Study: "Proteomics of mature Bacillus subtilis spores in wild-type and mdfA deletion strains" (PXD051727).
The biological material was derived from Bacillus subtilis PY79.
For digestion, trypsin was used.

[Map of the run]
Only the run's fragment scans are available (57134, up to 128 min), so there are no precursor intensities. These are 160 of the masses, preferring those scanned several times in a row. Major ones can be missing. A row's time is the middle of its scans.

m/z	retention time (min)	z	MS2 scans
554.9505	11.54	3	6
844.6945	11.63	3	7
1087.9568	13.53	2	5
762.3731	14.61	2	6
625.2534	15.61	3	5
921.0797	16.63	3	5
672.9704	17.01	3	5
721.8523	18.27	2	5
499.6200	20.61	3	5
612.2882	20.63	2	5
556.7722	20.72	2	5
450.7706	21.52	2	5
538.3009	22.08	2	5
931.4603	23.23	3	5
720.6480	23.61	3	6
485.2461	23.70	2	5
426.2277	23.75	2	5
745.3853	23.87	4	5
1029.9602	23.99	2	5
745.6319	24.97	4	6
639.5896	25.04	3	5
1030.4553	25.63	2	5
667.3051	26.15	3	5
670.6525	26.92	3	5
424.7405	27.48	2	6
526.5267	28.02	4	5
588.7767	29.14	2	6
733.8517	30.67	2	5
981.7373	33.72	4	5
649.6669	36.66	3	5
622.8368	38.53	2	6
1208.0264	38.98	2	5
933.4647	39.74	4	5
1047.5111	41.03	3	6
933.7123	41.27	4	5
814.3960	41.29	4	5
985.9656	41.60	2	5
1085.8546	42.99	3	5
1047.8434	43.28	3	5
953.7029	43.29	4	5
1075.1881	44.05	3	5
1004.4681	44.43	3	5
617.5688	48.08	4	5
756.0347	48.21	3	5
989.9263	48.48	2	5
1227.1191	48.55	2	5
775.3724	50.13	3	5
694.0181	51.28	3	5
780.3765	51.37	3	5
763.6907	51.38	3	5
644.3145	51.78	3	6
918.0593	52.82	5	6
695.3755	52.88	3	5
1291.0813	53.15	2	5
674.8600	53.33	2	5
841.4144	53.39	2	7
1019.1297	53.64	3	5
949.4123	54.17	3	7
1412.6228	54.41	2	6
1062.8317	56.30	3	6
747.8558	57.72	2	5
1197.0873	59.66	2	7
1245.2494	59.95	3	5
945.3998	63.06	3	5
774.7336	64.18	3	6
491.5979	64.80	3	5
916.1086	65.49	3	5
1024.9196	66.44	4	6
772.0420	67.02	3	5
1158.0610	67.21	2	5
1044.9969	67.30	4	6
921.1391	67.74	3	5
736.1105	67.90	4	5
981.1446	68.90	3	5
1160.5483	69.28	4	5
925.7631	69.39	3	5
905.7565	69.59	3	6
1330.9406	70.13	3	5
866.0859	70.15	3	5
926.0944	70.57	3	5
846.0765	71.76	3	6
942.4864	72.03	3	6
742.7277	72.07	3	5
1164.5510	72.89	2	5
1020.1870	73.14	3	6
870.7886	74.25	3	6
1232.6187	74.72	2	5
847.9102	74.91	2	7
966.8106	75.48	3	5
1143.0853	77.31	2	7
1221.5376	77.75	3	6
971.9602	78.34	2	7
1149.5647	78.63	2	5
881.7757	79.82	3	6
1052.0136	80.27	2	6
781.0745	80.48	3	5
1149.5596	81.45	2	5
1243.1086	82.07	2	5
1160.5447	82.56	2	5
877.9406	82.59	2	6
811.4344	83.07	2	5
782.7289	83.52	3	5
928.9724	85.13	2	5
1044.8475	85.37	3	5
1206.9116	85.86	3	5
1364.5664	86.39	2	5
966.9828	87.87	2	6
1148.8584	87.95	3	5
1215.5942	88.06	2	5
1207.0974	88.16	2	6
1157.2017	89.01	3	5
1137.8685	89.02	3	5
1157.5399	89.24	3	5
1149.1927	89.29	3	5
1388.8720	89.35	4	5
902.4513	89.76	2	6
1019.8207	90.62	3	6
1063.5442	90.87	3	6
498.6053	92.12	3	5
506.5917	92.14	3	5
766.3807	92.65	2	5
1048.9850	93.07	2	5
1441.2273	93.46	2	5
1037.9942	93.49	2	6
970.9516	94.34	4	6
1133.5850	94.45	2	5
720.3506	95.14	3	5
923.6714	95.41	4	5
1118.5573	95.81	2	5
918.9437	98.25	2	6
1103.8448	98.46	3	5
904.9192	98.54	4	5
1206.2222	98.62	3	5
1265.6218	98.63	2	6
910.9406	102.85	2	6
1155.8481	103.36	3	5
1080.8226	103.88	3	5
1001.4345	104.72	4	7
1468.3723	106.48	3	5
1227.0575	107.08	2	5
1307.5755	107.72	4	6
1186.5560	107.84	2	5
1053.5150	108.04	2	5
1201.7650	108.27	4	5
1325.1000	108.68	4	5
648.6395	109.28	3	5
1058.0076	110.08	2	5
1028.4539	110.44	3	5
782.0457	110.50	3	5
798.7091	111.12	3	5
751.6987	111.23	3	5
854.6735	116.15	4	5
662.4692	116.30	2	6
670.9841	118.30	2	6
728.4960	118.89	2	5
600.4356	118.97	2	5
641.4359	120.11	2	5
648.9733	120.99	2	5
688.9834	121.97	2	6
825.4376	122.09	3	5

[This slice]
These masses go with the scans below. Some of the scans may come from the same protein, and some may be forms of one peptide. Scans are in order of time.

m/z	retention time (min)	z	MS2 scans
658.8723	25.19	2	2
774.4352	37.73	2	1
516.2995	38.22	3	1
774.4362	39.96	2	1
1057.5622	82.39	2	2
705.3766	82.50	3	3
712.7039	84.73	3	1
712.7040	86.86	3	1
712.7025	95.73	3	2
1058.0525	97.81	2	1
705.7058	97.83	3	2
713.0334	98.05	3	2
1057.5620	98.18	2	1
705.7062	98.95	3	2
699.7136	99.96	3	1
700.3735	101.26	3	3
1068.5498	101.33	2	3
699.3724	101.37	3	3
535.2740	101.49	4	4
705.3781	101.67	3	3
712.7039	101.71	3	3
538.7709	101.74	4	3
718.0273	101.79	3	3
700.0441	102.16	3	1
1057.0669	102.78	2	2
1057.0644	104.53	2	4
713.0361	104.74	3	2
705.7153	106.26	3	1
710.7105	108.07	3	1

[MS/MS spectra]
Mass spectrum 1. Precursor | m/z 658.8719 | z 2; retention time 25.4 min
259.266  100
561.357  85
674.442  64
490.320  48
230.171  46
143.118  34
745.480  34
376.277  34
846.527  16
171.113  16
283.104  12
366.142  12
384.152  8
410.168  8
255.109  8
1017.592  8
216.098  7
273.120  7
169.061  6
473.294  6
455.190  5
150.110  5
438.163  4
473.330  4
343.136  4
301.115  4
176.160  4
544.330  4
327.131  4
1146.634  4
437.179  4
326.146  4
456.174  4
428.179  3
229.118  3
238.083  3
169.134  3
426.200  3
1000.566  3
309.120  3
Proposed peptide: AVEGNTALANK(tmt) 99%
Protein: Superoxide dismutase [Mn] (sodA, P54375)
Matched peaks:
259.266  100 n/a
561.357  85 y3
674.442  64 y4
490.320  48 y2
230.171  46 whole tag
143.118  34 a2
745.480  34 y5
376.277  34 y1
846.527  16 y6
171.113  16 b2
283.104  12 internal EGN-18
366.142  12 n/a
384.152  8 n/a
410.168  8 n/a
255.109  8 internal GNT-18
1017.592  8 y8
216.098  7 internal NT
273.120  7 internal GNT
169.061  6 n/a
473.294  6 y2-17
455.190  5 n/a
150.110  5 n/a
438.163  4 n/a
473.330  4 n/a
343.136  4 n/a
301.115  4 internal EGN
176.160  4 n/a
544.330  4 y3-17
327.131  4 n/a
1146.634  4 y9
437.179  4 n/a
326.146  4 n/a
456.174  4 n/a
428.179  3 n/a
229.118  3 internal VE
238.083  3 n/a
169.134  3 n/a
426.200  3 n/a
1000.566  3 y8-17
309.120  3 n/a

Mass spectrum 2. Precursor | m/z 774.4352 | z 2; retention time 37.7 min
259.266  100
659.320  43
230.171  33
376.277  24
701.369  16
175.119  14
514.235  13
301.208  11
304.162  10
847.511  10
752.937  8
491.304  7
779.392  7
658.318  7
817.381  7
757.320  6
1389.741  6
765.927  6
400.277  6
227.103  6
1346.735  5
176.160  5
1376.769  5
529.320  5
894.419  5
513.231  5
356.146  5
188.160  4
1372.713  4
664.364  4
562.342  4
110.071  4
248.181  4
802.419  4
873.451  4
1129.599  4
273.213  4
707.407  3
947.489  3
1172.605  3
Proposed peptide: (tmt)-AVEGN(deam)TALAN(deam)K(tmt) 98%
Protein: Superoxide dismutase [Mn] (sodA, P54375)
Matched peaks:
259.266  100 n/a
659.320  43 n/a
230.171  33 whole tag
376.277  24 y1
701.369  16 b5
175.119  14 n/a
514.235  13 n/a
301.208  11 b1
304.162  10 n/a
847.511  10 y6
752.937  8 n/a
491.304  7 y2
779.392  7 n/a
658.318  7 n/a
817.381  7 n/a
757.320  6 n/a
1389.741  6 n/a
765.927  6 parent-17(2+)
400.277  6 b2
227.103  6 n/a
1346.735  5 n/a
176.160  5 n/a
1376.769  5 n/a
529.320  5 b3
894.419  5 n/a
513.231  5 n/a
356.146  5 n/a
188.160  4 n/a
1372.713  4 n/a
664.364  4 n/a
562.342  4 y3
110.071  4 n/a
248.181  4 n/a
802.419  4 b6
873.451  4 b7
1129.599  4 n/a
273.213  4 a1
707.407  3 n/a
947.489  3 n/a
1172.605  3 b10

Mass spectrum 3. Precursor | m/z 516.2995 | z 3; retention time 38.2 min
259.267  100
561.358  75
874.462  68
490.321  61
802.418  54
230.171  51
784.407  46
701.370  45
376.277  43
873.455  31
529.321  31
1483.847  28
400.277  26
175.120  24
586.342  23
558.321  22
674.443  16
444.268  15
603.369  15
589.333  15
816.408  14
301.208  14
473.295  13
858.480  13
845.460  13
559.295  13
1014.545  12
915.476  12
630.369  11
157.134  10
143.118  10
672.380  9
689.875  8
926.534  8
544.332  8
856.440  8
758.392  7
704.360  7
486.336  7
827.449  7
Against scan 2, this peptide measures about 0.98 Da lighter. Recurring here: scan 2's b1, b2, b3, b5, b6, b7 and y1. Shifted by that mass: scan 2's y2 to 490.321, y3 to 561.358.
Proposed peptide: (tmt)-AVEGN(deam)TALANK(tmt) 99%
Protein: Superoxide dismutase [Mn] (sodA, P54375)
Matched peaks:
259.267  100 n/a
561.358  75 y3
874.462  68 n/a
490.321  61 y2
802.418  54 b6
230.171  51 whole tag
784.407  46 b6-18
701.370  45 b5
376.277  43 y1
873.455  31 b7
529.321  31 b3
1483.847  28 n/a
400.277  26 b2
175.120  24 n/a
586.342  23 b4
558.321  22 n/a
674.443  16 y4
444.268  15 n/a
603.369  15 n/a
589.333  15 n/a
816.408  14 n/a
301.208  14 b1
473.295  13 y2-17
858.480  13 n/a
845.460  13 a7
559.295  13 n/a
1014.545  12 n/a
915.476  12 n/a
630.369  11 n/a
157.134  10 n/a
143.118  10 n/a
672.380  9 n/a
689.875  8 n/a
926.534  8 n/a
544.332  8 y3-17
856.440  8 n/a
758.392  7 n/a
704.360  7 n/a
486.336  7 n/a
827.449  7 n/a

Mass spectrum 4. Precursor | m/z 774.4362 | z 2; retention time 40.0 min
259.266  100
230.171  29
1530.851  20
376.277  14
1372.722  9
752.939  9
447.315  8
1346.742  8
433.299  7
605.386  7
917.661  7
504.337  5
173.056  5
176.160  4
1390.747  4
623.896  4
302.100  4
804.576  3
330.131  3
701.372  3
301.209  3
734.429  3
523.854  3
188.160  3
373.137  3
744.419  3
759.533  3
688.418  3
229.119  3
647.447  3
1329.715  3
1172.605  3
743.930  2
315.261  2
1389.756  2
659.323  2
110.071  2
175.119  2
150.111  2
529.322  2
Proposed peptide: (tmt)-AVEGN(deam)TALAN(deam)K(tmt) 40%
Protein: Superoxide dismutase [Mn] (sodA, P54375), if the peptide is right
Matched peaks:
259.266  100 n/a
230.171  29 whole tag
1530.851  20 n/a
376.277  14 y1
1372.722  9 n/a
752.939  9 n/a
447.315  8 n/a
1346.742  8 n/a
433.299  7 n/a
605.386  7 n/a
917.661  7 n/a
504.337  5 n/a
173.056  5 n/a
176.160  4 n/a
1390.747  4 n/a
623.896  4 n/a
302.100  4 n/a
804.576  3 n/a
330.131  3 n/a
701.372  3 b5
301.209  3 b1
734.429  3 n/a
523.854  3 n/a
188.160  3 n/a
373.137  3 n/a
744.419  3 n/a
759.533  3 n/a
688.418  3 n/a
229.119  3 n/a
647.447  3 n/a
1329.715  3 n/a
1172.605  3 b10
743.930  2 n/a
315.261  2 n/a
1389.756  2 n/a
659.323  2 n/a
110.071  2 n/a
175.119  2 n/a
150.111  2 n/a
529.322  2 b3

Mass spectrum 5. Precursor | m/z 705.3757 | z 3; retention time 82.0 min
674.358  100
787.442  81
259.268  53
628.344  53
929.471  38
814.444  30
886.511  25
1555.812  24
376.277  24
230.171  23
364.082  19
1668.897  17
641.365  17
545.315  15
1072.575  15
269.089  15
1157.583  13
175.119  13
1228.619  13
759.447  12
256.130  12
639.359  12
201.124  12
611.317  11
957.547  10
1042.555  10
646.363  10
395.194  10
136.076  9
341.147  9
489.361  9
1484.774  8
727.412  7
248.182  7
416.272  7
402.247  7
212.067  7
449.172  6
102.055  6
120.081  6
Proposed peptide: (tmt)-SVEELVADLDSVPENIR 99%
Protein: Superoxide dismutase [Mn] (sodA, P54375)
Matched peaks:
674.358  100 b4
787.442  81 b5
259.268  53 n/a
628.344  53 y5
929.471  38 y8
814.444  30 y7
886.511  25 b6
1555.812  24 n/a
376.277  24 n/a
230.171  23 whole tag
364.082  19 n/a
1668.897  17 n/a
641.365  17 n/a
545.315  15 b3
1072.575  15 b8
269.089  15 n/a
1157.583  13 y10
175.119  13 y1
1228.619  13 y11
759.447  12 a5
256.130  12 n/a
639.359  12 n/a
201.124  12 n/a
611.317  11 y5-17
957.547  10 b7
1042.555  10 y9
646.363  10 a4
395.194  10 n/a
136.076  9 n/a
341.147  9 internal PEN
489.361  9 n/a
1484.774  8 n/a
727.412  7 y6
248.182  7 n/a
416.272  7 b2
402.247  7 y3
212.067  7 n/a
449.172  6 n/a
102.055  6 Imm-E
120.081  6 n/a

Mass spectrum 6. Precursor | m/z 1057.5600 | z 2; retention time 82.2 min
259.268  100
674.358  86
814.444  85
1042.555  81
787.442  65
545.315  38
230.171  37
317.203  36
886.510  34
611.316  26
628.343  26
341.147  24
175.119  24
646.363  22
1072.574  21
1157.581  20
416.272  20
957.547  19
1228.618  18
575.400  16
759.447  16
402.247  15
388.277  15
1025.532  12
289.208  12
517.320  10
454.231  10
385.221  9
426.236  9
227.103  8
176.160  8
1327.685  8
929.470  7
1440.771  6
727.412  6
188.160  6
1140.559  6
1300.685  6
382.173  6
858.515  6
The same neutral mass as scan 5, at another charge and at about the same time. Shared peaks include scan 5's y3, y5, y6, y7, y8, y9, y10 and y11.
Proposed peptide: (tmt)-SVEELVADLDSVPENIR 99%
Protein: Superoxide dismutase [Mn] (sodA, P54375)
Matched peaks:
259.268  100 n/a
674.358  86 b4
814.444  85 y7
1042.555  81 y9
787.442  65 b5
545.315  38 b3
230.171  37 whole tag
317.203  36 b1
886.510  34 b6
611.316  26 y5-17
628.343  26 y5
341.147  24 internal PEN
175.119  24 y1
646.363  22 a4
1072.574  21 b8
1157.581  20 y10
416.272  20 b2
957.547  19 b7
1228.618  18 y11
575.400  16 n/a
759.447  16 a5
402.247  15 y3
388.277  15 a2
1025.532  12 y9-17
289.208  12 a1
517.320  10 a3
454.231  10 internal PENI
385.221  9 y3-17
426.236  9 n/a
227.103  8 internal PE
176.160  8 n/a
1327.685  8 y12
929.470  7 y8
1440.771  6 y13
727.412  6 y6
188.160  6 n/a
1140.559  6 y10-17
1300.685  6 b10
382.173  6 n/a
858.515  6 a6

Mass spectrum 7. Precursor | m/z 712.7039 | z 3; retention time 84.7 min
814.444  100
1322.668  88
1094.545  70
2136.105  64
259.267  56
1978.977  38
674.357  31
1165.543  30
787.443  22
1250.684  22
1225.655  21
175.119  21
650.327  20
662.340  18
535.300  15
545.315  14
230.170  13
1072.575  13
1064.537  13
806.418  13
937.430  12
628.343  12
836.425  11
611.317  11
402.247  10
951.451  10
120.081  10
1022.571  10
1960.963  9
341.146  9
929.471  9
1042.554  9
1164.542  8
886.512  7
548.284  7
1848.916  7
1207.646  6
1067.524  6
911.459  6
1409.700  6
Proposed peptide: (tmt)-SVEELVAGLDS(ph)VPENIR 90%
Protein: a variant or close relative of Superoxide dismutase [Mn] (sodA, P54375)
Matched peaks:
814.444  100 n/a
1322.668  88 n/a
1094.545  70 n/a
2136.105  64 n/a
259.267  56 n/a
1978.977  38 n/a
674.357  31 b4
1165.543  30 n/a
787.443  22 b5
1250.684  22 n/a
1225.655  21 n/a
175.119  21 y1
650.327  20 n/a
662.340  18 n/a
535.300  15 n/a
545.315  14 b3
230.170  13 whole tag
1072.575  13 n/a
1064.537  13 n/a
806.418  13 n/a
937.430  12 n/a
628.343  12 y5
836.425  11 n/a
611.317  11 y5-17
402.247  10 y3
951.451  10 n/a
120.081  10 n/a
1022.571  10 n/a
1960.963  9 n/a
341.146  9 n/a
929.471  9 n/a
1042.554  9 n/a
1164.542  8 n/a
886.512  7 b6
548.284  7 n/a
1848.916  7 n/a
1207.646  6 n/a
1067.524  6 n/a
911.459  6 y8-98
1409.700  6 n/a

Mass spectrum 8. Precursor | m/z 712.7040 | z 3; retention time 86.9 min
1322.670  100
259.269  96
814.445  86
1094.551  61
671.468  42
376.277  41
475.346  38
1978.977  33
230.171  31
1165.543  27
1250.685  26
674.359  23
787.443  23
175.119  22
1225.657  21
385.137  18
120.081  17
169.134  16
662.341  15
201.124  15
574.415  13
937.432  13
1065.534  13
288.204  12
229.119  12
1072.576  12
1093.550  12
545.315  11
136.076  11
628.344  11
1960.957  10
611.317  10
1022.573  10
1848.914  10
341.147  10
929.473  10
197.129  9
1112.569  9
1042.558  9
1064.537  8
Same precursor as scan 7, but 2 min later. Recurring here: that scan's b3, b4, b5, y1 and y5.
Proposed peptide: (tmt)-SVEELVAGLDS(ph)VPENIR 65% or (tmt)-S(ph)VEELVAGLDSVPENIR 5%
Localization is not certain.
Protein: a variant or close relative of Superoxide dismutase [Mn] (sodA, P54375), if the peptide is right
Matched peaks for the first candidate:
1322.670  100 n/a
259.269  96 n/a
814.445  86 n/a
1094.551  61 n/a
671.468  42 n/a
376.277  41 n/a
475.346  38 n/a
1978.977  33 n/a
230.171  31 whole tag
1165.543  27 n/a
1250.685  26 n/a
674.359  23 b4
787.443  23 b5
175.119  22 y1
1225.657  21 n/a
385.137  18 n/a
120.081  17 n/a
169.134  16 n/a
662.341  15 n/a
201.124  15 n/a
574.415  13 n/a
937.432  13 n/a
1065.534  13 n/a
288.204  12 y2
229.119  12 n/a
1072.576  12 n/a
1093.550  12 n/a
545.315  11 b3
136.076  11 n/a
628.344  11 y5
1960.957  10 n/a
611.317  10 y5-17
1022.573  10 n/a
1848.914  10 n/a
341.147  10 n/a
929.473  10 n/a
197.129  9 n/a
1112.569  9 n/a
1042.558  9 n/a
1064.537  8 n/a

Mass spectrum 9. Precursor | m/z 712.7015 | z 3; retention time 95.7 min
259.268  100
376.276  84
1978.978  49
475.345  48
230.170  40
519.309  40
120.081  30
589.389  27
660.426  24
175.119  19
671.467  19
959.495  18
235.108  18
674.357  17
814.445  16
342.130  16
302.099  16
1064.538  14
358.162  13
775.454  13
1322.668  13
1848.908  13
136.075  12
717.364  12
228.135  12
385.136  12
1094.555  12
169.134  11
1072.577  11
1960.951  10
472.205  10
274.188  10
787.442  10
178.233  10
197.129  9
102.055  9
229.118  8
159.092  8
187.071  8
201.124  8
Proposed peptide: (tmt)-SVEELVAGLDS(ph)VPENIR 25% or (tmt)-TADEALEILM(ox)EADVDVR selected as M+1 15%
More than one peptide fits the precursor and some of the fragments.
Protein: a variant or close relative of Superoxide dismutase [Mn] (sodA, P54375), if the peptide is right
Matched peaks for the first candidate:
259.268  100 n/a
376.276  84 n/a
1978.978  49 n/a
475.345  48 n/a
230.170  40 whole tag
519.309  40 n/a
120.081  30 n/a
589.389  27 n/a
660.426  24 n/a
175.119  19 y1
671.467  19 n/a
959.495  18 n/a
235.108  18 n/a
674.357  17 b4
814.445  16 n/a
342.130  16 n/a
302.099  16 n/a
1064.538  14 n/a
358.162  13 n/a
775.454  13 n/a
1322.668  13 n/a
1848.908  13 b15
136.075  12 n/a
717.364  12 n/a
228.135  12 n/a
385.136  12 n/a
1094.555  12 n/a
169.134  11 n/a
1072.577  11 n/a
1960.951  10 n/a
472.205  10 n/a
274.188  10 n/a
787.442  10 b5
178.233  10 n/a
197.129  9 n/a
102.055  9 Imm-E
229.118  8 n/a
159.092  8 n/a
187.071  8 n/a
201.124  8 n/a

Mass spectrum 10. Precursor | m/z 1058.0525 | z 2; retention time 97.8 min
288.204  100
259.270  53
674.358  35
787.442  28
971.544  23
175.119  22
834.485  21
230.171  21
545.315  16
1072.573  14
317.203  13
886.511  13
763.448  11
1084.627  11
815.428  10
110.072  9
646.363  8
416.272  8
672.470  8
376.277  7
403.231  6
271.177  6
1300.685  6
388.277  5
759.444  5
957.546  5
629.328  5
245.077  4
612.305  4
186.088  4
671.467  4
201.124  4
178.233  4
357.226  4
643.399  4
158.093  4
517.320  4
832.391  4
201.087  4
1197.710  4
Proposed peptide: (tmt)-SVEELVADLN(deam)SVPEN(deam)IR 98%
Protein: a variant or close relative of Superoxide dismutase [Mn] (sodA, P54375)
Matched peaks:
288.204  100 y2
259.270  53 n/a
674.358  35 b4
787.442  28 b5
971.544  23 n/a
175.119  22 y1
834.485  21 n/a
230.171  21 whole tag
545.315  16 b3
1072.573  14 b8
317.203  13 b1
886.511  13 b6
763.448  11 n/a
1084.627  11 n/a
815.428  10 y7
110.072  9 n/a
646.363  8 a4
416.272  8 b2
672.470  8 n/a
376.277  7 n/a
403.231  6 y3
271.177  6 y2-17
1300.685  6 b10
388.277  5 a2
759.444  5 a5
957.546  5 b7
629.328  5 y5
245.077  4 internal EN(deam)
612.305  4 y5-17
186.088  4 n/a
671.467  4 n/a
201.124  4 n/a
178.233  4 n/a
357.226  4 n/a
643.399  4 n/a
158.093  4 y1-17
517.320  4 a3
832.391  4 n/a
201.087  4 n/a
1197.710  4 n/a

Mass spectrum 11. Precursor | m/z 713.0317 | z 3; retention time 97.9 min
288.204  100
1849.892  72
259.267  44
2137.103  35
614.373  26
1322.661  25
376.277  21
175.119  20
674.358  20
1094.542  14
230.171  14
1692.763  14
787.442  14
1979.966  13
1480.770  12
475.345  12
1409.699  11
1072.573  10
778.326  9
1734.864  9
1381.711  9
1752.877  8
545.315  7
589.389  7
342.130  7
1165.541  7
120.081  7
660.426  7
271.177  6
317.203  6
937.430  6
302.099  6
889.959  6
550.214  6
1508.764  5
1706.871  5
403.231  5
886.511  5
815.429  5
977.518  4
Proposed peptide: (tmt)-SVEELVADLNSVPENIR, carrying an aluminium ion in place of three protons (+23.958 Da) at an undetermined site 40%
Protein: a variant or close relative of Superoxide dismutase [Mn] (sodA, P54375), if the peptide is right
Matched peaks:
288.204  100 y2
1849.892  72 b15
259.267  44 n/a
2137.103  35 parent
614.373  26 n/a
1322.661  25 n/a
376.277  21 n/a
175.119  20 y1
674.358  20 b4
1094.542  14 n/a
230.171  14 whole tag
1692.763  14 n/a
787.442  14 b5
1979.966  13 n/a
1480.770  12 n/a
475.345  12 n/a
1409.699  11 n/a
1072.573  10 n/a
778.326  9 n/a
1734.864  9 n/a
1381.711  9 n/a
1752.877  8 n/a
545.315  7 b3
589.389  7 n/a
342.130  7 n/a
1165.541  7 n/a
120.081  7 n/a
660.426  7 n/a
271.177  6 y2-17
317.203  6 b1
937.430  6 n/a
302.099  6 n/a
889.959  6 n/a
550.214  6 n/a
1508.764  5 n/a
1706.871  5 n/a
403.231  5 n/a
886.511  5 b6
815.429  5 n/a
977.518  4 n/a

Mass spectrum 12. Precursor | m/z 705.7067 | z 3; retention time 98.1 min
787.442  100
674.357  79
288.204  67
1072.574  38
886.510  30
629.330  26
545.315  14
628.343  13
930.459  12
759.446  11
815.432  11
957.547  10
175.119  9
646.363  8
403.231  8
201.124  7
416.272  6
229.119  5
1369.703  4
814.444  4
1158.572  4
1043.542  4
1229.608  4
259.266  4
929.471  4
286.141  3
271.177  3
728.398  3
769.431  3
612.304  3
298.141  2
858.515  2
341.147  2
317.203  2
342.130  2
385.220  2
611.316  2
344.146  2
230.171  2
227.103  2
Same neutral mass as scan 10, in a different charge state and at about the same time. Recurring here: scan 10's b6, b7, b8, y1, y2, y3, y5 and y7.
Proposed peptide: (tmt)-SVEELVADLN(deam)SVPEN(deam)IR 98%
Protein: a variant or close relative of Superoxide dismutase [Mn] (sodA, P54375)
Matched peaks:
787.442  100 b5
674.357  79 b4
288.204  67 y2
1072.574  38 b8
886.510  30 b6
629.330  26 y5
545.315  14 b3
628.343  13 n/a
930.459  12 y8
759.446  11 a5
815.432  11 y7
957.547  10 b7
175.119  9 y1
646.363  8 a4
403.231  8 y3
201.124  7 internal VE-28
416.272  6 b2
229.119  5 internal VE
1369.703  4 b11-18
814.444  4 n/a
1158.572  4 y10
1043.542  4 y9
1229.608  4 y11
259.266  4 n/a
929.471  4 n/a
286.141  3 internal VAD
271.177  3 y2-17
728.398  3 y6
769.431  3 b5-18
612.304  3 y5-17
298.141  2 n/a
858.515  2 a6
341.147  2 n/a
317.203  2 b1
342.130  2 internal PEN(deam)
385.220  2 y3-18
611.316  2 y5-18
344.146  2 internal DLN(deam)
230.171  2 whole tag
227.103  2 internal PE

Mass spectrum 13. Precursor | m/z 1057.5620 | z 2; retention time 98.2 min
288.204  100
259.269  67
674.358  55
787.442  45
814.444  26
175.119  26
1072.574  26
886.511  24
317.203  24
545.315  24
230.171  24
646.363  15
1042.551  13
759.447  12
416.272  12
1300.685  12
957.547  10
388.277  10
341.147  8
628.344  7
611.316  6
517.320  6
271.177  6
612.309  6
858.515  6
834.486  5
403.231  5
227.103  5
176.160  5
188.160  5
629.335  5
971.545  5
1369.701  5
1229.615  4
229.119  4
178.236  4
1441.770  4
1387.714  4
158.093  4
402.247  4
Same precursor as scan 6, but 16 min later. The peaks in common include that scan's b7, b8, b10, y1, y3, y5, y7 and y9.
Proposed peptide: (tmt)-SVEELVADLDSVPENIR 99%
Protein: Superoxide dismutase [Mn] (sodA, P54375)
Matched peaks:
288.204  100 y2
259.269  67 n/a
674.358  55 b4
787.442  45 b5
814.444  26 y7
175.119  26 y1
1072.574  26 b8
886.511  24 b6
317.203  24 b1
545.315  24 b3
230.171  24 whole tag
646.363  15 a4
1042.551  13 y9
759.447  12 a5
416.272  12 b2
1300.685  12 b10
957.547  10 b7
388.277  10 a2
341.147  8 internal PEN
628.344  7 y5
611.316  6 y5-17
517.320  6 a3
271.177  6 y2-17
612.309  6 n/a
858.515  6 a6
834.486  5 n/a
403.231  5 n/a
227.103  5 internal PE
176.160  5 n/a
188.160  5 n/a
629.335  5 n/a
971.545  5 n/a
1369.701  5 b11-18
1229.615  4 n/a
229.119  4 internal VE
178.236  4 n/a
1441.770  4 n/a
1387.714  4 b11
158.093  4 y1-17
402.247  4 y3

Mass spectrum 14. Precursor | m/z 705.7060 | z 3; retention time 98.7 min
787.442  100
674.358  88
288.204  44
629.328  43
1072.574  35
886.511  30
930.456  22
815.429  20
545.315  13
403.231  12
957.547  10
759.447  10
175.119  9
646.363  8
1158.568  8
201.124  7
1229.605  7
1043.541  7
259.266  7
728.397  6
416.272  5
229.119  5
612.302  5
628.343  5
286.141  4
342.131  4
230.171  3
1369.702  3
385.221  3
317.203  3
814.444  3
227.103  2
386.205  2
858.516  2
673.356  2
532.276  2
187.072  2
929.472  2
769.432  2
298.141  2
Same precursor as scan 12. The peaks in common include scan 12's y3, y5, y6, y7, y8, y9, y10 and y11.
Proposed peptide: (tmt)-SVEELVADLN(deam)SVPEN(deam)IR 98%
Protein: a variant or close relative of Superoxide dismutase [Mn] (sodA, P54375)
Matched peaks:
787.442  100 b5
674.358  88 b4
288.204  44 y2
629.328  43 y5
1072.574  35 b8
886.511  30 b6
930.456  22 y8
815.429  20 y7
545.315  13 b3
403.231  12 y3
957.547  10 b7
759.447  10 a5
175.119  9 y1
646.363  8 a4
1158.568  8 y10
201.124  7 internal VE-28
1229.605  7 y11
1043.541  7 y9
259.266  7 n/a
728.397  6 y6
416.272  5 b2
229.119  5 internal VE
612.302  5 y5-17
628.343  5 n/a
286.141  4 internal VAD
342.131  4 internal PEN(deam)
230.171  3 whole tag
1369.702  3 b11-18
385.221  3 y3-18
317.203  3 b1
814.444  3 n/a
227.103  2 internal PE
386.205  2 y3-17
858.516  2 a6
673.356  2 n/a
532.276  2 y4
187.072  2 internal AD
929.472  2 n/a
769.432  2 b5-18
298.141  2 n/a

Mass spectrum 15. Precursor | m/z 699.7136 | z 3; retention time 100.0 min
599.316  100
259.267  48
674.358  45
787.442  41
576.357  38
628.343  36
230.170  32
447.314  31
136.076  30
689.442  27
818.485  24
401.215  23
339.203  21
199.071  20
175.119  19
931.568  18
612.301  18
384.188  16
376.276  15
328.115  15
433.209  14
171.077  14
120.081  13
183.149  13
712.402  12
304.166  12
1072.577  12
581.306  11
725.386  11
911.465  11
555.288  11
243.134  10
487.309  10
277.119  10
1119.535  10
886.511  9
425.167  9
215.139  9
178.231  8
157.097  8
Proposed peptide: (tmt)-SVEELVADLNAVPENIR 90%
Protein: a variant or close relative of Superoxide dismutase [Mn] (sodA, P54375)
Matched peaks:
599.316  100 n/a
259.267  48 n/a
674.358  45 b4
787.442  41 b5
576.357  38 n/a
628.343  36 y5
230.170  32 whole tag
447.314  31 n/a
136.076  30 n/a
689.442  27 n/a
818.485  24 n/a
401.215  23 n/a
339.203  21 n/a
199.071  20 n/a
175.119  19 y1
931.568  18 n/a
612.301  18 n/a
384.188  16 n/a
376.276  15 n/a
328.115  15 n/a
433.209  14 n/a
171.077  14 n/a
120.081  13 n/a
183.149  13 n/a
712.402  12 y13(2+)
304.166  12 n/a
1072.577  12 b8
581.306  11 n/a
725.386  11 n/a
911.465  11 n/a
555.288  11 n/a
243.134  10 n/a
487.309  10 n/a
277.119  10 n/a
1119.535  10 n/a
886.511  9 b6
425.167  9 n/a
215.139  9 n/a
178.231  8 n/a
157.097  8 n/a

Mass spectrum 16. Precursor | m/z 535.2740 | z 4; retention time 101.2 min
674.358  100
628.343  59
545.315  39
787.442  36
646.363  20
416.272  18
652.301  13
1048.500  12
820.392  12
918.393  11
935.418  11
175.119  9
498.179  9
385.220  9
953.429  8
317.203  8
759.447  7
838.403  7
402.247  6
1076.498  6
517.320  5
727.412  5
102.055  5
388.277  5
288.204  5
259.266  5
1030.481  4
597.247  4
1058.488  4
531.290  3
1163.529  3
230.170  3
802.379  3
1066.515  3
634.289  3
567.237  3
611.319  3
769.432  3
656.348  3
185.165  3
Against scan 13, this peptide measures about 23.96 Da heavier. Recurring here: that scan's b2, b3, b4, b5, y1, y2, y3 and y5. Moved by the same mass: that scan's y9 to 1066.515.
Proposed peptide: (tmt)-SVEELVADLDSVPENIR plus an aluminium ion in place of three protons (+23.958 Da), site not determined 90%
Protein: Superoxide dismutase [Mn] (sodA, P54375)
Matched peaks:
674.358  100 b4
628.343  59 y5
545.315  39 b3
787.442  36 b5
646.363  20 a4
416.272  18 b2
652.301  13 n/a
1048.500  12 y9-18
820.392  12 n/a
918.393  11 n/a
935.418  11 y8-18
175.119  9 y1
498.179  9 n/a
385.220  9 y3-17
953.429  8 y8
317.203  8 b1
759.447  7 a5
838.403  7 n/a
402.247  6 y3
1076.498  6 n/a
517.320  5 a3
727.412  5 y6
102.055  5 Imm-E
388.277  5 a2
288.204  5 y2
259.266  5 n/a
1030.481  4 n/a
597.247  4 n/a
1058.488  4 n/a
531.290  3 y4
1163.529  3 y10-18
230.170  3 whole tag
802.379  3 n/a
1066.515  3 y9
634.289  3 n/a
567.237  3 n/a
611.319  3 y5-17
769.432  3 b5-18
656.348  3 b4-18
185.165  3 n/a

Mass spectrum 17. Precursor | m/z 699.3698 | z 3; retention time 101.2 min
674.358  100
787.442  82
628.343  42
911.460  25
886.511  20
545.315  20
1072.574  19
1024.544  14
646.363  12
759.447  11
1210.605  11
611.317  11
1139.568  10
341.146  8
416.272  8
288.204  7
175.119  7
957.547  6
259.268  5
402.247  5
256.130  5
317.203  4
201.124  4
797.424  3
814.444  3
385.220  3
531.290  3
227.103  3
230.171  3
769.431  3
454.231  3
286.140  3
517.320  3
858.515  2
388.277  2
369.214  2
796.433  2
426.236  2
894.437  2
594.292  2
Against scan 10, this peptide measures about 19.00 Da lighter. The peaks in common include scan 10's b3, b4, b5, b6, b7, b8, y1 and y2.
Proposed peptide: (tmt)-SVEELVADLN(-nh3)SVPENIR 75%
Protein: a variant or close relative of Superoxide dismutase [Mn] (sodA, P54375), if the peptide is right
Matched peaks:
674.358  100 b4
787.442  82 b5
628.343  42 y5
911.460  25 y8
886.511  20 b6
545.315  20 b3
1072.574  19 b8
1024.544  14 y9
646.363  12 a4
759.447  11 a5
1210.605  11 y11
611.317  11 y5-17
1139.568  10 y10
341.146  8 internal PEN
416.272  8 b2
288.204  7 y2
175.119  7 y1
957.547  6 b7
259.268  5 n/a
402.247  5 y3
256.130  5 n/a
317.203  4 b1
201.124  4 n/a
797.424  3 y7-17
814.444  3 y7
385.220  3 y3-17
531.290  3 y4
227.103  3 internal PE
230.171  3 whole tag
769.431  3 b5-18
454.231  3 internal PENI
286.140  3 internal VAD
517.320  3 a3
858.515  2 a6
388.277  2 a2
369.214  2 n/a
796.433  2 y7-18
426.236  2 n/a
894.437  2 y8-17
594.292  2 n/a

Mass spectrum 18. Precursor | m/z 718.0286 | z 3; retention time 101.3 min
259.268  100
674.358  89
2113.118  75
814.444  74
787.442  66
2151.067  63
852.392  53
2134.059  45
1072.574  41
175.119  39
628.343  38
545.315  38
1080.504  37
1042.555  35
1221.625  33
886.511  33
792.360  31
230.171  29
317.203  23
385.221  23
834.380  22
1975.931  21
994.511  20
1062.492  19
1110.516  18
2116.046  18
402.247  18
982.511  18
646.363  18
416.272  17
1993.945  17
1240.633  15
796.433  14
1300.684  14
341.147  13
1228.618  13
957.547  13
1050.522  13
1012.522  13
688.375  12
Relative to scan 13, this peptide measures about 37.95 Da heavier. Shared peaks include scan 13's b5, b6, b7, b8, y1, y3, y5 and y7. Moved by the same mass: scan 13's y9 to 1080.504.
Proposed peptide: (tmt)-SVEELVADLDSVPENIR, carrying a potassium ion in place of a proton (+37.956 Da) at an undetermined site 90%
Protein: Superoxide dismutase [Mn] (sodA, P54375)
Matched peaks:
259.268  100 n/a
674.358  89 b4
2113.118  75 n/a
814.444  74 y7
787.442  66 b5
2151.067  63 n/a
852.392  53 n/a
2134.059  45 n/a
1072.574  41 b8
175.119  39 y1
628.343  38 y5
545.315  38 b3
1080.504  37 y9
1042.555  35 n/a
1221.625  33 n/a
886.511  33 b6
792.360  31 n/a
230.171  29 whole tag
317.203  23 b1
385.221  23 y3-17
834.380  22 n/a
1975.931  21 n/a
994.511  20 n/a
1062.492  19 y9-18
1110.516  18 n/a
2116.046  18 n/a
402.247  18 y3
982.511  18 n/a
646.363  18 a4
416.272  17 b2
1993.945  17 n/a
1240.633  15 n/a
796.433  14 y7-18
1300.684  14 n/a
341.147  13 internal PEN
1228.618  13 n/a
957.547  13 b7
1050.522  13 n/a
1012.522  13 n/a
688.375  12 n/a

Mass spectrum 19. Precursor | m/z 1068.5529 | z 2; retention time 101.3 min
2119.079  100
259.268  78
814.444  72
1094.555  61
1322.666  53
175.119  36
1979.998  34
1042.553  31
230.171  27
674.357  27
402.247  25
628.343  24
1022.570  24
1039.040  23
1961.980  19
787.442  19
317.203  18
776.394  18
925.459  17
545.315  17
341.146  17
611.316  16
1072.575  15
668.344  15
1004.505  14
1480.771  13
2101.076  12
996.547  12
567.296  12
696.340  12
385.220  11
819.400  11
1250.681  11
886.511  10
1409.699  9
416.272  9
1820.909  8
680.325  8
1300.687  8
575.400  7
Proposed peptide: unassigned

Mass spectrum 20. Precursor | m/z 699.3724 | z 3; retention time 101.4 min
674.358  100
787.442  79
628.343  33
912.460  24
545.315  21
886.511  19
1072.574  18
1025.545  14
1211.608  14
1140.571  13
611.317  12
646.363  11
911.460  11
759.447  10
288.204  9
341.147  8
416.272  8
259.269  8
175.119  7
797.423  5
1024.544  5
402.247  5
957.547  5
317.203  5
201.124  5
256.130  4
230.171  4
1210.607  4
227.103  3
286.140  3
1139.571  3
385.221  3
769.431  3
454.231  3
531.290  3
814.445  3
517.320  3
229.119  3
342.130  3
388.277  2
Against scan 10, this peptide measures about 19.00 Da lighter. Recurring here: that scan's b3, b4, b5, b6, b7, b8, y1 and y2.
Proposed peptide: (tmt)-SVEELVADLN(-nh3)SVPENIR 70%
Protein: a variant or close relative of Superoxide dismutase [Mn] (sodA, P54375), if the peptide is right
Matched peaks:
674.358  100 b4
787.442  79 b5
628.343  33 y5
912.460  24 n/a
545.315  21 b3
886.511  19 b6
1072.574  18 b8
1025.545  14 n/a
1211.608  14 n/a
1140.571  13 n/a
611.317  12 y5-17
646.363  11 a4
911.460  11 y8
759.447  10 a5
288.204  9 y2
341.147  8 internal PEN
416.272  8 b2
259.269  8 n/a
175.119  7 y1
797.423  5 y7-17
1024.544  5 y9
402.247  5 y3
957.547  5 b7
317.203  5 b1
201.124  5 internal VE-28
256.130  4 n/a
230.171  4 whole tag
1210.607  4 y11
227.103  3 internal PE
286.140  3 internal VAD
1139.571  3 y10
385.221  3 y3-17
769.431  3 b5-18
454.231  3 internal PENI
531.290  3 y4
814.445  3 y7
517.320  3 a3
229.119  3 internal VE
342.130  3 n/a
388.277  2 a2

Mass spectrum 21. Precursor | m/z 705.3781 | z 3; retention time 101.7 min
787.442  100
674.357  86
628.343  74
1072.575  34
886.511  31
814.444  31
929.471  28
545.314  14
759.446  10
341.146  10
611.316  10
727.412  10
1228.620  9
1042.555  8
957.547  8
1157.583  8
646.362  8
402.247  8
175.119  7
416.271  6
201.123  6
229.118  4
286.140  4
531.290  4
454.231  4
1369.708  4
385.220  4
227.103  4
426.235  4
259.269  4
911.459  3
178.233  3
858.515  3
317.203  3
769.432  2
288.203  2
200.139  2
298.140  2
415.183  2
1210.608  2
Same neutral mass as scan 13, at another charge, but 3 min later. Shared peaks include scan 13's b7, b8, y1, y2, y3, y5, y7 and y9.
Proposed peptide: (tmt)-SVEELVADLDSVPENIR 99%
Protein: Superoxide dismutase [Mn] (sodA, P54375)
Matched peaks:
787.442  100 b5
674.357  86 b4
628.343  74 y5
1072.575  34 b8
886.511  31 b6
814.444  31 y7
929.471  28 y8
545.314  14 b3
759.446  10 a5
341.146  10 internal PEN
611.316  10 y5-17
727.412  10 y6
1228.620  9 y11
1042.555  8 y9
957.547  8 b7
1157.583  8 y10
646.362  8 a4
402.247  8 y3
175.119  7 y1
416.271  6 b2
201.123  6 internal VE-28
229.118  4 internal VE
286.140  4 internal VAD
531.290  4 y4
454.231  4 internal PENI
1369.708  4 b11-18
385.220  4 y3-17
227.103  4 internal PE
426.235  4 n/a
259.269  4 n/a
911.459  3 y8-18
178.233  3 n/a
858.515  3 a6
317.203  3 b1
769.432  2 b5-18
288.203  2 y2
200.139  2 n/a
298.140  2 n/a
415.183  2 internal ADLD
1210.608  2 y11-18

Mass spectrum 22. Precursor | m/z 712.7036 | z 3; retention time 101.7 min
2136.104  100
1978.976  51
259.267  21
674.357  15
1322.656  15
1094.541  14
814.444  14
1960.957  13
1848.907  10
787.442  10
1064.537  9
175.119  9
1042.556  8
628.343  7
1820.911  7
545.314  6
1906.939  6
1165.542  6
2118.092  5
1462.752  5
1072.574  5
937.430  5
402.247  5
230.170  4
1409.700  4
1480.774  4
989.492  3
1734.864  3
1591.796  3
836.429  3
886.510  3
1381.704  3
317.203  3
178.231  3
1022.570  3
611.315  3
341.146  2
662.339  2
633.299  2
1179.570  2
The same precursor as scan 7, but 17 min later. Shared peaks include that scan's b3, b4, b5, b6, y1, y3 and y5.
Proposed peptide: (tmt)-SVEELVAGLDS(ph)VPENIR 90%
Protein: a variant or close relative of Superoxide dismutase [Mn] (sodA, P54375)
Matched peaks:
2136.104  100 n/a
1978.976  51 n/a
259.267  21 n/a
674.357  15 b4
1322.656  15 n/a
1094.541  14 n/a
814.444  14 n/a
1960.957  13 n/a
1848.907  10 n/a
787.442  10 b5
1064.537  9 n/a
175.119  9 y1
1042.556  8 n/a
628.343  7 y5
1820.911  7 n/a
545.314  6 b3
1906.939  6 n/a
1165.542  6 n/a
2118.092  5 n/a
1462.752  5 n/a
1072.574  5 n/a
937.430  5 n/a
402.247  5 y3
230.170  4 whole tag
1409.700  4 n/a
1480.774  4 n/a
989.492  3 n/a
1734.864  3 n/a
1591.796  3 n/a
836.429  3 n/a
886.510  3 b6
1381.704  3 n/a
317.203  3 b1
178.231  3 n/a
1022.570  3 n/a
611.315  3 y5-17
341.146  2 internal PEN
662.339  2 n/a
633.299  2 n/a
1179.570  2 n/a

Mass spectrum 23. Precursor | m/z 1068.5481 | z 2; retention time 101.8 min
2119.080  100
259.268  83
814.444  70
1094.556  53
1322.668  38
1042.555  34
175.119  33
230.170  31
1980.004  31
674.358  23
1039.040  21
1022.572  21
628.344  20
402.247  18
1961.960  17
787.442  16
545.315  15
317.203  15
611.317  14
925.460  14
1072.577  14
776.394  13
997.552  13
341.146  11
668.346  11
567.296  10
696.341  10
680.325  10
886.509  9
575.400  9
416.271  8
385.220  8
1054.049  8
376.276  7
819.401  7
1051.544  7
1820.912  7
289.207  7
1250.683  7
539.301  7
Same neutral mass as scan 22, in a different charge state and at about the same time. The peaks in common include that scan's b1, b3, b4, b5, b6, y1, y3 and y5.
Proposed peptide: (tmt)-SVEELVAGLDS(ph)VPENIR 90%
Protein: a variant or close relative of Superoxide dismutase [Mn] (sodA, P54375)
Matched peaks:
2119.080  100 n/a
259.268  83 n/a
814.444  70 n/a
1094.556  53 n/a
1322.668  38 n/a
1042.555  34 n/a
175.119  33 y1
230.170  31 whole tag
1980.004  31 n/a
674.358  23 b4
1039.040  21 n/a
1022.572  21 n/a
628.344  20 y5
402.247  18 y3
1961.960  17 b16
787.442  16 b5
545.315  15 b3
317.203  15 b1
611.317  14 y5-17
925.460  14 n/a
1072.577  14 n/a
776.394  13 n/a
997.552  13 n/a
341.146  11 internal PEN
668.346  11 n/a
567.296  10 n/a
696.341  10 n/a
680.325  10 n/a
886.509  9 b6
575.400  9 n/a
416.271  8 b2
385.220  8 y3-17
1054.049  8 n/a
376.276  7 n/a
819.401  7 n/a
1051.544  7 n/a
1820.912  7 n/a
289.207  7 a1
1250.683  7 n/a
539.301  7 n/a

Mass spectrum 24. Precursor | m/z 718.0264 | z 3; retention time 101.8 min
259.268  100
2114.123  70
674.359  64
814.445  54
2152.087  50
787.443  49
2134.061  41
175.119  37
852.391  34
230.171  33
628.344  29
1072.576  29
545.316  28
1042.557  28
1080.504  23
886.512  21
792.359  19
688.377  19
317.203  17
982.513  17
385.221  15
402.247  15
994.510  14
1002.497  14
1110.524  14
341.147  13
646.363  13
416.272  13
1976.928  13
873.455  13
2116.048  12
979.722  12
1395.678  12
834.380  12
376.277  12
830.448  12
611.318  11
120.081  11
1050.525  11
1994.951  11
Compared with scan 21, this peptide measures about 37.94 Da heavier. The peaks in common include scan 21's b4, b5, b6, b8, y1, y3, y5 and y7. Moved by the same mass: that scan's y9 to 1080.504.
Proposed peptide: (tmt)-SVEELVADLDSVPENIR, carrying a calcium ion in place of two protons (+37.947 Da) at an undetermined site 90%
Protein: Superoxide dismutase [Mn] (sodA, P54375)
Matched peaks:
259.268  100 n/a
2114.123  70 n/a
674.359  64 b4
814.445  54 y7
2152.087  50 n/a
787.443  49 b5
2134.061  41 n/a
175.119  37 y1
852.391  34 n/a
230.171  33 whole tag
628.344  29 y5
1072.576  29 b8
545.316  28 b3
1042.557  28 n/a
1080.504  23 y9
886.512  21 b6
792.359  19 n/a
688.377  19 n/a
317.203  17 b1
982.513  17 n/a
385.221  15 y3-17
402.247  15 y3
994.510  14 n/a
1002.497  14 n/a
1110.524  14 n/a
341.147  13 internal PEN
646.363  13 a4
416.272  13 b2
1976.928  13 n/a
873.455  13 n/a
2116.048  12 n/a
979.722  12 n/a
1395.678  12 n/a
834.380  12 n/a
376.277  12 n/a
830.448  12 n/a
611.318  11 y5-17
120.081  11 n/a
1050.525  11 n/a
1994.951  11 n/a

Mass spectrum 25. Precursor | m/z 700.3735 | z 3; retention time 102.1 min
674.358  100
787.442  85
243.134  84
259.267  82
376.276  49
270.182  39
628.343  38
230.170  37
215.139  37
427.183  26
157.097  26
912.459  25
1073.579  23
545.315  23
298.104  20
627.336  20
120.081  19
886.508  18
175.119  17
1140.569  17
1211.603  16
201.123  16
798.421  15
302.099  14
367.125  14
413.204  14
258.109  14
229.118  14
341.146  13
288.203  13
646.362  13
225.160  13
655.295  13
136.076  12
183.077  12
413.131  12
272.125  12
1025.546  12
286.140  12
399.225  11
Proposed peptide: (tmt)-SVEELVADLN(deam)AVPENIR selected as M+1 60%
Protein: a variant or close relative of Superoxide dismutase [Mn] (sodA, P54375), if the peptide is right
Matched peaks:
674.358  100 b4
787.442  85 b5
243.134  84 n/a
259.267  82 n/a
376.276  49 n/a
270.182  39 n/a
628.343  38 y5
230.170  37 whole tag
215.139  37 n/a
427.183  26 n/a
157.097  26 n/a
912.459  25 n/a
1073.579  23 n/a
545.315  23 b3
298.104  20 n/a
627.336  20 n/a
120.081  19 n/a
886.508  18 b6
175.119  17 y1
1140.569  17 n/a
1211.603  16 n/a
201.123  16 n/a
798.421  15 n/a
302.099  14 n/a
367.125  14 n/a
413.204  14 n/a
258.109  14 n/a
229.118  14 n/a
341.146  13 internal PEN
288.203  13 y2
646.362  13 a4
225.160  13 n/a
655.295  13 n/a
136.076  12 n/a
183.077  12 n/a
413.131  12 n/a
272.125  12 n/a
1025.546  12 n/a
286.140  12 internal VAD
399.225  11 internal LVAD

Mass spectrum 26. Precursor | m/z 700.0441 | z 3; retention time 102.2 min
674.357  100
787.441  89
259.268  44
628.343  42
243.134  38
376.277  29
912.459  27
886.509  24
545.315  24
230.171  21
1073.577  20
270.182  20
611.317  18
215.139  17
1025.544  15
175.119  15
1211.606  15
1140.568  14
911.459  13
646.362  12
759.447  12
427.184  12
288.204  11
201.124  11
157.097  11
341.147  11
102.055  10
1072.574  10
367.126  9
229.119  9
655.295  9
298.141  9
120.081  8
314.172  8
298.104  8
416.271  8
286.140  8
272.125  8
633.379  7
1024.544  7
Compared with scan 15, the neutral mass is about 0.99 Da heavier. The peaks in common include that scan's b4, b5, b6, b8, y1 and y5.
Proposed peptide: (tmt)-SVEELVADLN(deam)AVPENIR 85% or (tmt)-SVEELVADLNAVPENIR selected as M+1 5%
A deamidated peptide is hard to tell from a heavier isotope of the unmodified one.
Protein: a variant or close relative of Superoxide dismutase [Mn] (sodA, P54375)
Matched peaks for the first candidate:
674.357  100 b4
787.441  89 b5
259.268  44 n/a
628.343  42 y5
243.134  38 internal EL
376.277  29 n/a
912.459  27 n/a
886.509  24 b6
545.315  24 b3
230.171  21 whole tag
1073.577  20 n/a
270.182  20 n/a
611.317  18 y5-17
215.139  17 internal EL-28
1025.544  15 n/a
175.119  15 y1
1211.606  15 n/a
1140.568  14 n/a
911.459  13 n/a
646.362  12 a4
759.447  12 a5
427.184  12 n/a
288.204  11 y2
201.124  11 internal VE-28
157.097  11 n/a
341.147  11 internal PEN
102.055  10 Imm-E
1072.574  10 b8
367.126  9 n/a
229.119  9 internal VE
655.295  9 n/a
298.141  9 n/a
120.081  8 n/a
314.172  8 n/a
298.104  8 n/a
416.271  8 b2
286.140  8 internal VAD
272.125  8 n/a
633.379  7 n/a
1024.544  7 n/a

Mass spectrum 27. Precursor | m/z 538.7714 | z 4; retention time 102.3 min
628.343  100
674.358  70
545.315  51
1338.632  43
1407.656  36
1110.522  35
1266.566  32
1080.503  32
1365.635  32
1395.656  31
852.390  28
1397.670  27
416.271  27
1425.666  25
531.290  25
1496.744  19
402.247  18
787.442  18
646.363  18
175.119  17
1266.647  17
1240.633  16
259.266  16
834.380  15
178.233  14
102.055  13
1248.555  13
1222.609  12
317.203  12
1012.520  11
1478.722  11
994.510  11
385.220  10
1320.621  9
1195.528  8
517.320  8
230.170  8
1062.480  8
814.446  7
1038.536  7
Same neutral mass as scan 24, at another charge and at about the same time. The peaks in common include that scan's b3, b4, b5, y1, y3, y5, y7 and y9.
Proposed peptide: (tmt)-SVEELVADLDSVPENIR with a calcium ion in place of two protons (+37.947 Da); the site is not settled 90%
Protein: Superoxide dismutase [Mn] (sodA, P54375)
Matched peaks:
628.343  100 y5
674.358  70 b4
545.315  51 b3
1338.632  43 b10
1407.656  36 b11-18
1110.522  35 n/a
1266.566  32 y11
1080.503  32 y9
1365.635  32 y12
1395.656  31 n/a
852.390  28 n/a
1397.670  27 a11
416.271  27 b2
1425.666  25 b11
531.290  25 y4
1496.744  19 n/a
402.247  18 y3
787.442  18 b5
646.363  18 a4
175.119  17 y1
1266.647  17 n/a
1240.633  16 n/a
259.266  16 n/a
834.380  15 n/a
178.233  14 n/a
102.055  13 Imm-E
1248.555  13 y11-18
1222.609  12 n/a
317.203  12 b1
1012.520  11 n/a
1478.722  11 y13
994.510  11 n/a
385.220  10 y3-17
1320.621  9 b10-18
1195.528  8 y10
517.320  8 a3
230.170  8 whole tag
1062.480  8 n/a
814.446  7 y7
1038.536  7 n/a

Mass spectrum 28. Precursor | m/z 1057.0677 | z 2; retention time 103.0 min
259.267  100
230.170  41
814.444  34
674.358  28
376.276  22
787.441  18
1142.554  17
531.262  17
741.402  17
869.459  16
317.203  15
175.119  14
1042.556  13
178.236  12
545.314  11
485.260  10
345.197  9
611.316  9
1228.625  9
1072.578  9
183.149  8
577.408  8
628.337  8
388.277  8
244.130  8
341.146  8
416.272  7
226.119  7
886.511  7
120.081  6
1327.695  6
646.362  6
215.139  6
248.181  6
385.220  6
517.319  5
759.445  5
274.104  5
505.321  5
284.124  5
Against scan 10, the neutral mass is about 1.97 Da lighter. Shared peaks include scan 10's b1, b2, b3, b4, b5, b6, b8 and y1.
Proposed peptide: (tmt)-SVEELVADLNSVPENIR 99%
Protein: a variant or close relative of Superoxide dismutase [Mn] (sodA, P54375)
Matched peaks:
259.267  100 n/a
230.170  41 whole tag
814.444  34 y7
674.358  28 b4
376.276  22 n/a
787.441  18 b5
1142.554  17 n/a
531.262  17 n/a
741.402  17 n/a
869.459  16 n/a
317.203  15 b1
175.119  14 y1
1042.556  13 n/a
178.236  12 n/a
545.314  11 b3
485.260  10 n/a
345.197  9 n/a
611.316  9 y5-17
1228.625  9 n/a
1072.578  9 b8
183.149  8 n/a
577.408  8 n/a
628.337  8 y5
388.277  8 a2
244.130  8 n/a
341.146  8 internal PEN
416.272  7 b2
226.119  7 n/a
886.511  7 b6
120.081  6 n/a
1327.695  6 n/a
646.362  6 a4
215.139  6 n/a
248.181  6 n/a
385.220  6 y3-17
517.319  5 a3
759.445  5 a5
274.104  5 n/a
505.321  5 n/a
284.124  5 n/a

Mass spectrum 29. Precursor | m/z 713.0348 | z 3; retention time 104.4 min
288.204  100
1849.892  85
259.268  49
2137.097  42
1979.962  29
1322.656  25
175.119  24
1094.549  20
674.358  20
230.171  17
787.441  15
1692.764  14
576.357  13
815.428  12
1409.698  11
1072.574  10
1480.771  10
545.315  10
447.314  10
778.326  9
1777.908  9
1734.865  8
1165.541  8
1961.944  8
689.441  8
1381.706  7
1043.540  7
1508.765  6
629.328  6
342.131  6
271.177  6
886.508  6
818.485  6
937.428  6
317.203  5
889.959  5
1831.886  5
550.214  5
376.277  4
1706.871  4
Relative to scan 28, this peptide measures about 23.96 Da heavier. Recurring here: that scan's b1, b3, b4, b5, b6, b8 and y1.
Proposed peptide: (tmt)-SVEELVADLNSVPENIR plus an aluminium ion in place of three protons (+23.958 Da), site not determined 90%
Protein: a variant or close relative of Superoxide dismutase [Mn] (sodA, P54375)
Matched peaks:
288.204  100 y2
1849.892  85 b15
259.268  49 n/a
2137.097  42 parent
1979.962  29 n/a
1322.656  25 n/a
175.119  24 y1
1094.549  20 n/a
674.358  20 b4
230.171  17 whole tag
787.441  15 b5
1692.764  14 n/a
576.357  13 n/a
815.428  12 n/a
1409.698  11 n/a
1072.574  10 b8
1480.771  10 n/a
545.315  10 b3
447.314  10 n/a
778.326  9 n/a
1777.908  9 n/a
1734.865  8 n/a
1165.541  8 n/a
1961.944  8 n/a
689.441  8 n/a
1381.706  7 n/a
1043.540  7 n/a
1508.765  6 n/a
629.328  6 n/a
342.131  6 n/a
271.177  6 y2-17
886.508  6 b6
818.485  6 n/a
937.428  6 n/a
317.203  5 b1
889.959  5 n/a
1831.886  5 b15-18
550.214  5 n/a
376.277  4 n/a
1706.871  4 n/a

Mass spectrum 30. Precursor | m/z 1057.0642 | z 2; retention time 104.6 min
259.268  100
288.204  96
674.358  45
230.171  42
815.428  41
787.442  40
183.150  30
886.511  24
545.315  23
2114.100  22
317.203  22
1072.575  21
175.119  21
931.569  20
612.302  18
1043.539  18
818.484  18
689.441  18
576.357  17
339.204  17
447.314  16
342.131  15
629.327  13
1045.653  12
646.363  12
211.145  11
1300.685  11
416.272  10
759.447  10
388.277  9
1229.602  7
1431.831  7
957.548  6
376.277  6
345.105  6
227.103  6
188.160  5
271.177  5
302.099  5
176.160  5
The same precursor as scan 28, but 2 min later. Shared peaks include that scan's b1, b2, b3, b4, b5, b6, b8 and y1.
Proposed peptide: (tmt)-SVEELVADLNSVPENIR 90%
Protein: a variant or close relative of Superoxide dismutase [Mn] (sodA, P54375)
Matched peaks:
259.268  100 n/a
288.204  96 y2
674.358  45 b4
230.171  42 whole tag
815.428  41 n/a
787.442  40 b5
183.150  30 n/a
886.511  24 b6
545.315  23 b3
2114.100  22 n/a
317.203  22 b1
1072.575  21 b8
175.119  21 y1
931.569  20 n/a
612.302  18 n/a
1043.539  18 n/a
818.484  18 n/a
689.441  18 n/a
576.357  17 n/a
339.204  17 n/a
447.314  16 n/a
342.131  15 n/a
629.327  13 n/a
1045.653  12 n/a
646.363  12 a4
211.145  11 n/a
1300.685  11 n/a
416.272  10 b2
759.447  10 a5
388.277  9 a2
1229.602  7 n/a
1431.831  7 n/a
957.548  6 b7
376.277  6 n/a
345.105  6 n/a
227.103  6 n/a
188.160  5 n/a
271.177  5 y2-17
302.099  5 n/a
176.160  5 n/a

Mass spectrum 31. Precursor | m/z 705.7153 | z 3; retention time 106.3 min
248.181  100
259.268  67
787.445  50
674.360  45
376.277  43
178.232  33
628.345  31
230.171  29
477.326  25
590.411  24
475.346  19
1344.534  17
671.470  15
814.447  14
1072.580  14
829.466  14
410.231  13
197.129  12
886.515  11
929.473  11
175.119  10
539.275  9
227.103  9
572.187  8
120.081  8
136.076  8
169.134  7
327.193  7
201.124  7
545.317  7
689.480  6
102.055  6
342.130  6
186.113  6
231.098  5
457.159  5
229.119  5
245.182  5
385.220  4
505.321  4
Proposed peptide: (tmt)-SVEELVADLDSVPENIR selected as M+1 60% or (tmt)-SVEELVADLN(deam)SVPENIR selected as M+1 25% or (tmt)-SVEELVADLNSVPENIR selected as M+2 10%
Protein: Superoxide dismutase [Mn] (sodA, P54375), if the peptide is right
Matched peaks for the first candidate:
248.181  100 n/a
259.268  67 n/a
787.445  50 b5
674.360  45 b4
376.277  43 n/a
178.232  33 n/a
628.345  31 y5
230.171  29 whole tag
477.326  25 n/a
590.411  24 n/a
475.346  19 n/a
1344.534  17 n/a
671.470  15 n/a
814.447  14 y7
1072.580  14 b8
829.466  14 n/a
410.231  13 n/a
197.129  12 n/a
886.515  11 b6
929.473  11 y8
175.119  10 y1
539.275  9 n/a
227.103  9 n/a
572.187  8 n/a
120.081  8 n/a
136.076  8 n/a
169.134  7 n/a
327.193  7 n/a
201.124  7 n/a
545.317  7 b3
689.480  6 n/a
102.055  6 Imm-E
342.130  6 n/a
186.113  6 n/a
231.098  5 n/a
457.159  5 n/a
229.119  5 n/a
245.182  5 n/a
385.220  4 y3-17
505.321  4 n/a

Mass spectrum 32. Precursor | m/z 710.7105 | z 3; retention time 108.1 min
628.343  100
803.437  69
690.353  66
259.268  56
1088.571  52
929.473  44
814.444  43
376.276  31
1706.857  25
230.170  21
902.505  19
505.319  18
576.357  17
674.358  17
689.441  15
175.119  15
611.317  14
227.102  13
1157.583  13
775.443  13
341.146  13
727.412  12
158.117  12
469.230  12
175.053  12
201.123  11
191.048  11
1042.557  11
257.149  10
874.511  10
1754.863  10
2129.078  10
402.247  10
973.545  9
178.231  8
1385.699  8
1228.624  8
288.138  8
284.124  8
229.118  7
Proposed peptide: (tmt)-SVEELVSDLDSVPENIR 99%
Protein: a variant or close relative of Superoxide dismutase [Mn] (sodA, P54375)
Matched peaks:
628.343  100 y5
803.437  69 n/a
690.353  66 n/a
259.268  56 n/a
1088.571  52 b8
929.473  44 y8
814.444  43 y7
376.276  31 n/a
1706.857  25 n/a
230.170  21 whole tag
902.505  19 n/a
505.319  18 n/a
576.357  17 n/a
674.358  17 b4
689.441  15 n/a
175.119  15 y1
611.317  14 y5-17
227.102  13 internal PE
1157.583  13 y10
775.443  13 n/a
341.146  13 internal PEN
727.412  12 y6
158.117  12 n/a
469.230  12 n/a
175.053  12 n/a
201.123  11 internal VE-28
191.048  11 n/a
1042.557  11 y9
257.149  10 n/a
874.511  10 n/a
1754.863  10 n/a
2129.078  10 n/a
402.247  10 y3
973.545  9 b7
178.231  8 n/a
1385.699  8 b11-18
1228.624  8 n/a
288.138  8 n/a
284.124  8 n/a
229.118  7 internal VE

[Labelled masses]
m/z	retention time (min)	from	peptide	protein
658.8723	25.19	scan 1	AVEGNTALANK(tmt)	sodA
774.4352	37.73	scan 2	(tmt)-AVEGN(deam)TALAN(deam)K(tmt)	sodA
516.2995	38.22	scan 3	(tmt)-AVEGN(deam)TALANK(tmt)	sodA
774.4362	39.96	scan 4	(tmt)-AVEGN(deam)TALAN(deam)K(tmt) (only a guess)	sodA, if the peptide is right
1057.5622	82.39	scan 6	(tmt)-SVEELVADLDSVPENIR	sodA
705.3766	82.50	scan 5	(tmt)-SVEELVADLDSVPENIR	sodA
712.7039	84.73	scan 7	(tmt)-SVEELVAGLDS(ph)VPENIR	a variant or close relative of sodA
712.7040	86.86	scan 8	(tmt)-SVEELVAGLDS(ph)VPENIR (uncertain)	a variant or close relative of sodA, if the peptide is right
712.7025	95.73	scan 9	(tmt)-SVEELVAGLDS(ph)VPENIR (only a guess)	a variant or close relative of sodA, if the peptide is right
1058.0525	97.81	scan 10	(tmt)-SVEELVADLN(deam)SVPEN(deam)IR	a variant or close relative of sodA
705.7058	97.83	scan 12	(tmt)-SVEELVADLN(deam)SVPEN(deam)IR	a variant or close relative of sodA
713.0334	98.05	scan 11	(tmt)-SVEELVADLNSVPENIR with an aluminium ion in place of three protons (+23.958 Da) (unlocalised) (only a guess)	a variant or close relative of sodA, if the peptide is right
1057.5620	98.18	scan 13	(tmt)-SVEELVADLDSVPENIR	sodA
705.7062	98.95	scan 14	(tmt)-SVEELVADLN(deam)SVPEN(deam)IR	a variant or close relative of sodA
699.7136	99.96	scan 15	(tmt)-SVEELVADLNAVPENIR	a variant or close relative of sodA
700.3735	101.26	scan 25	(tmt)-SVEELVADLN(deam)AVPENIR selected as M+1 (uncertain)	a variant or close relative of sodA, if the peptide is right
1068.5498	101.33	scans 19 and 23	(tmt)-SVEELVAGLDS(ph)VPENIR	a variant or close relative of sodA
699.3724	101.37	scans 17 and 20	(tmt)-SVEELVADLN(-nh3)SVPENIR (uncertain)	a variant or close relative of sodA, if the peptide is right
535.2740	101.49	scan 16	(tmt)-SVEELVADLDSVPENIR with an aluminium ion in place of three protons (+23.958 Da); the site is not settled	sodA
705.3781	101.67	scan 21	(tmt)-SVEELVADLDSVPENIR	sodA
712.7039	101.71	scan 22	(tmt)-SVEELVAGLDS(ph)VPENIR	a variant or close relative of sodA
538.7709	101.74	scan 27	(tmt)-SVEELVADLDSVPENIR + a calcium ion in place of two protons (+37.947 Da) (site open)	sodA
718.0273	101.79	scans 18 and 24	(tmt)-SVEELVADLDSVPENIR + a potassium ion in place of a proton (+37.956 Da) (site open)	sodA
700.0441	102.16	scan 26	(tmt)-SVEELVADLN(deam)AVPENIR	a variant or close relative of sodA
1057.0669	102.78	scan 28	(tmt)-SVEELVADLNSVPENIR	a variant or close relative of sodA
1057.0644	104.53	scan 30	(tmt)-SVEELVADLNSVPENIR	a variant or close relative of sodA
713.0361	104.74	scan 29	(tmt)-SVEELVADLNSVPENIR with an aluminium ion in place of three protons (+23.958 Da) (unlocalised)	a variant or close relative of sodA
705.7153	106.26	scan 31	(tmt)-SVEELVADLDSVPENIR selected as M+1 (uncertain)	sodA, if the peptide is right
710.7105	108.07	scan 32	(tmt)-SVEELVSDLDSVPENIR	a variant or close relative of sodA

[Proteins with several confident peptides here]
- Scans 1, 2, 3, 5, 6, 7, 10, 12, 13, 14, 15, 16, 18, 21, 22, 23, 24, 26, 27, 28, 29, 30 and 32: 6 peptides of Superoxide dismutase [Mn] (sodA, P54375) or of its close relatives. Scans 4, 8, 9, 11, 17, 20, 25 and 31 may belong here too.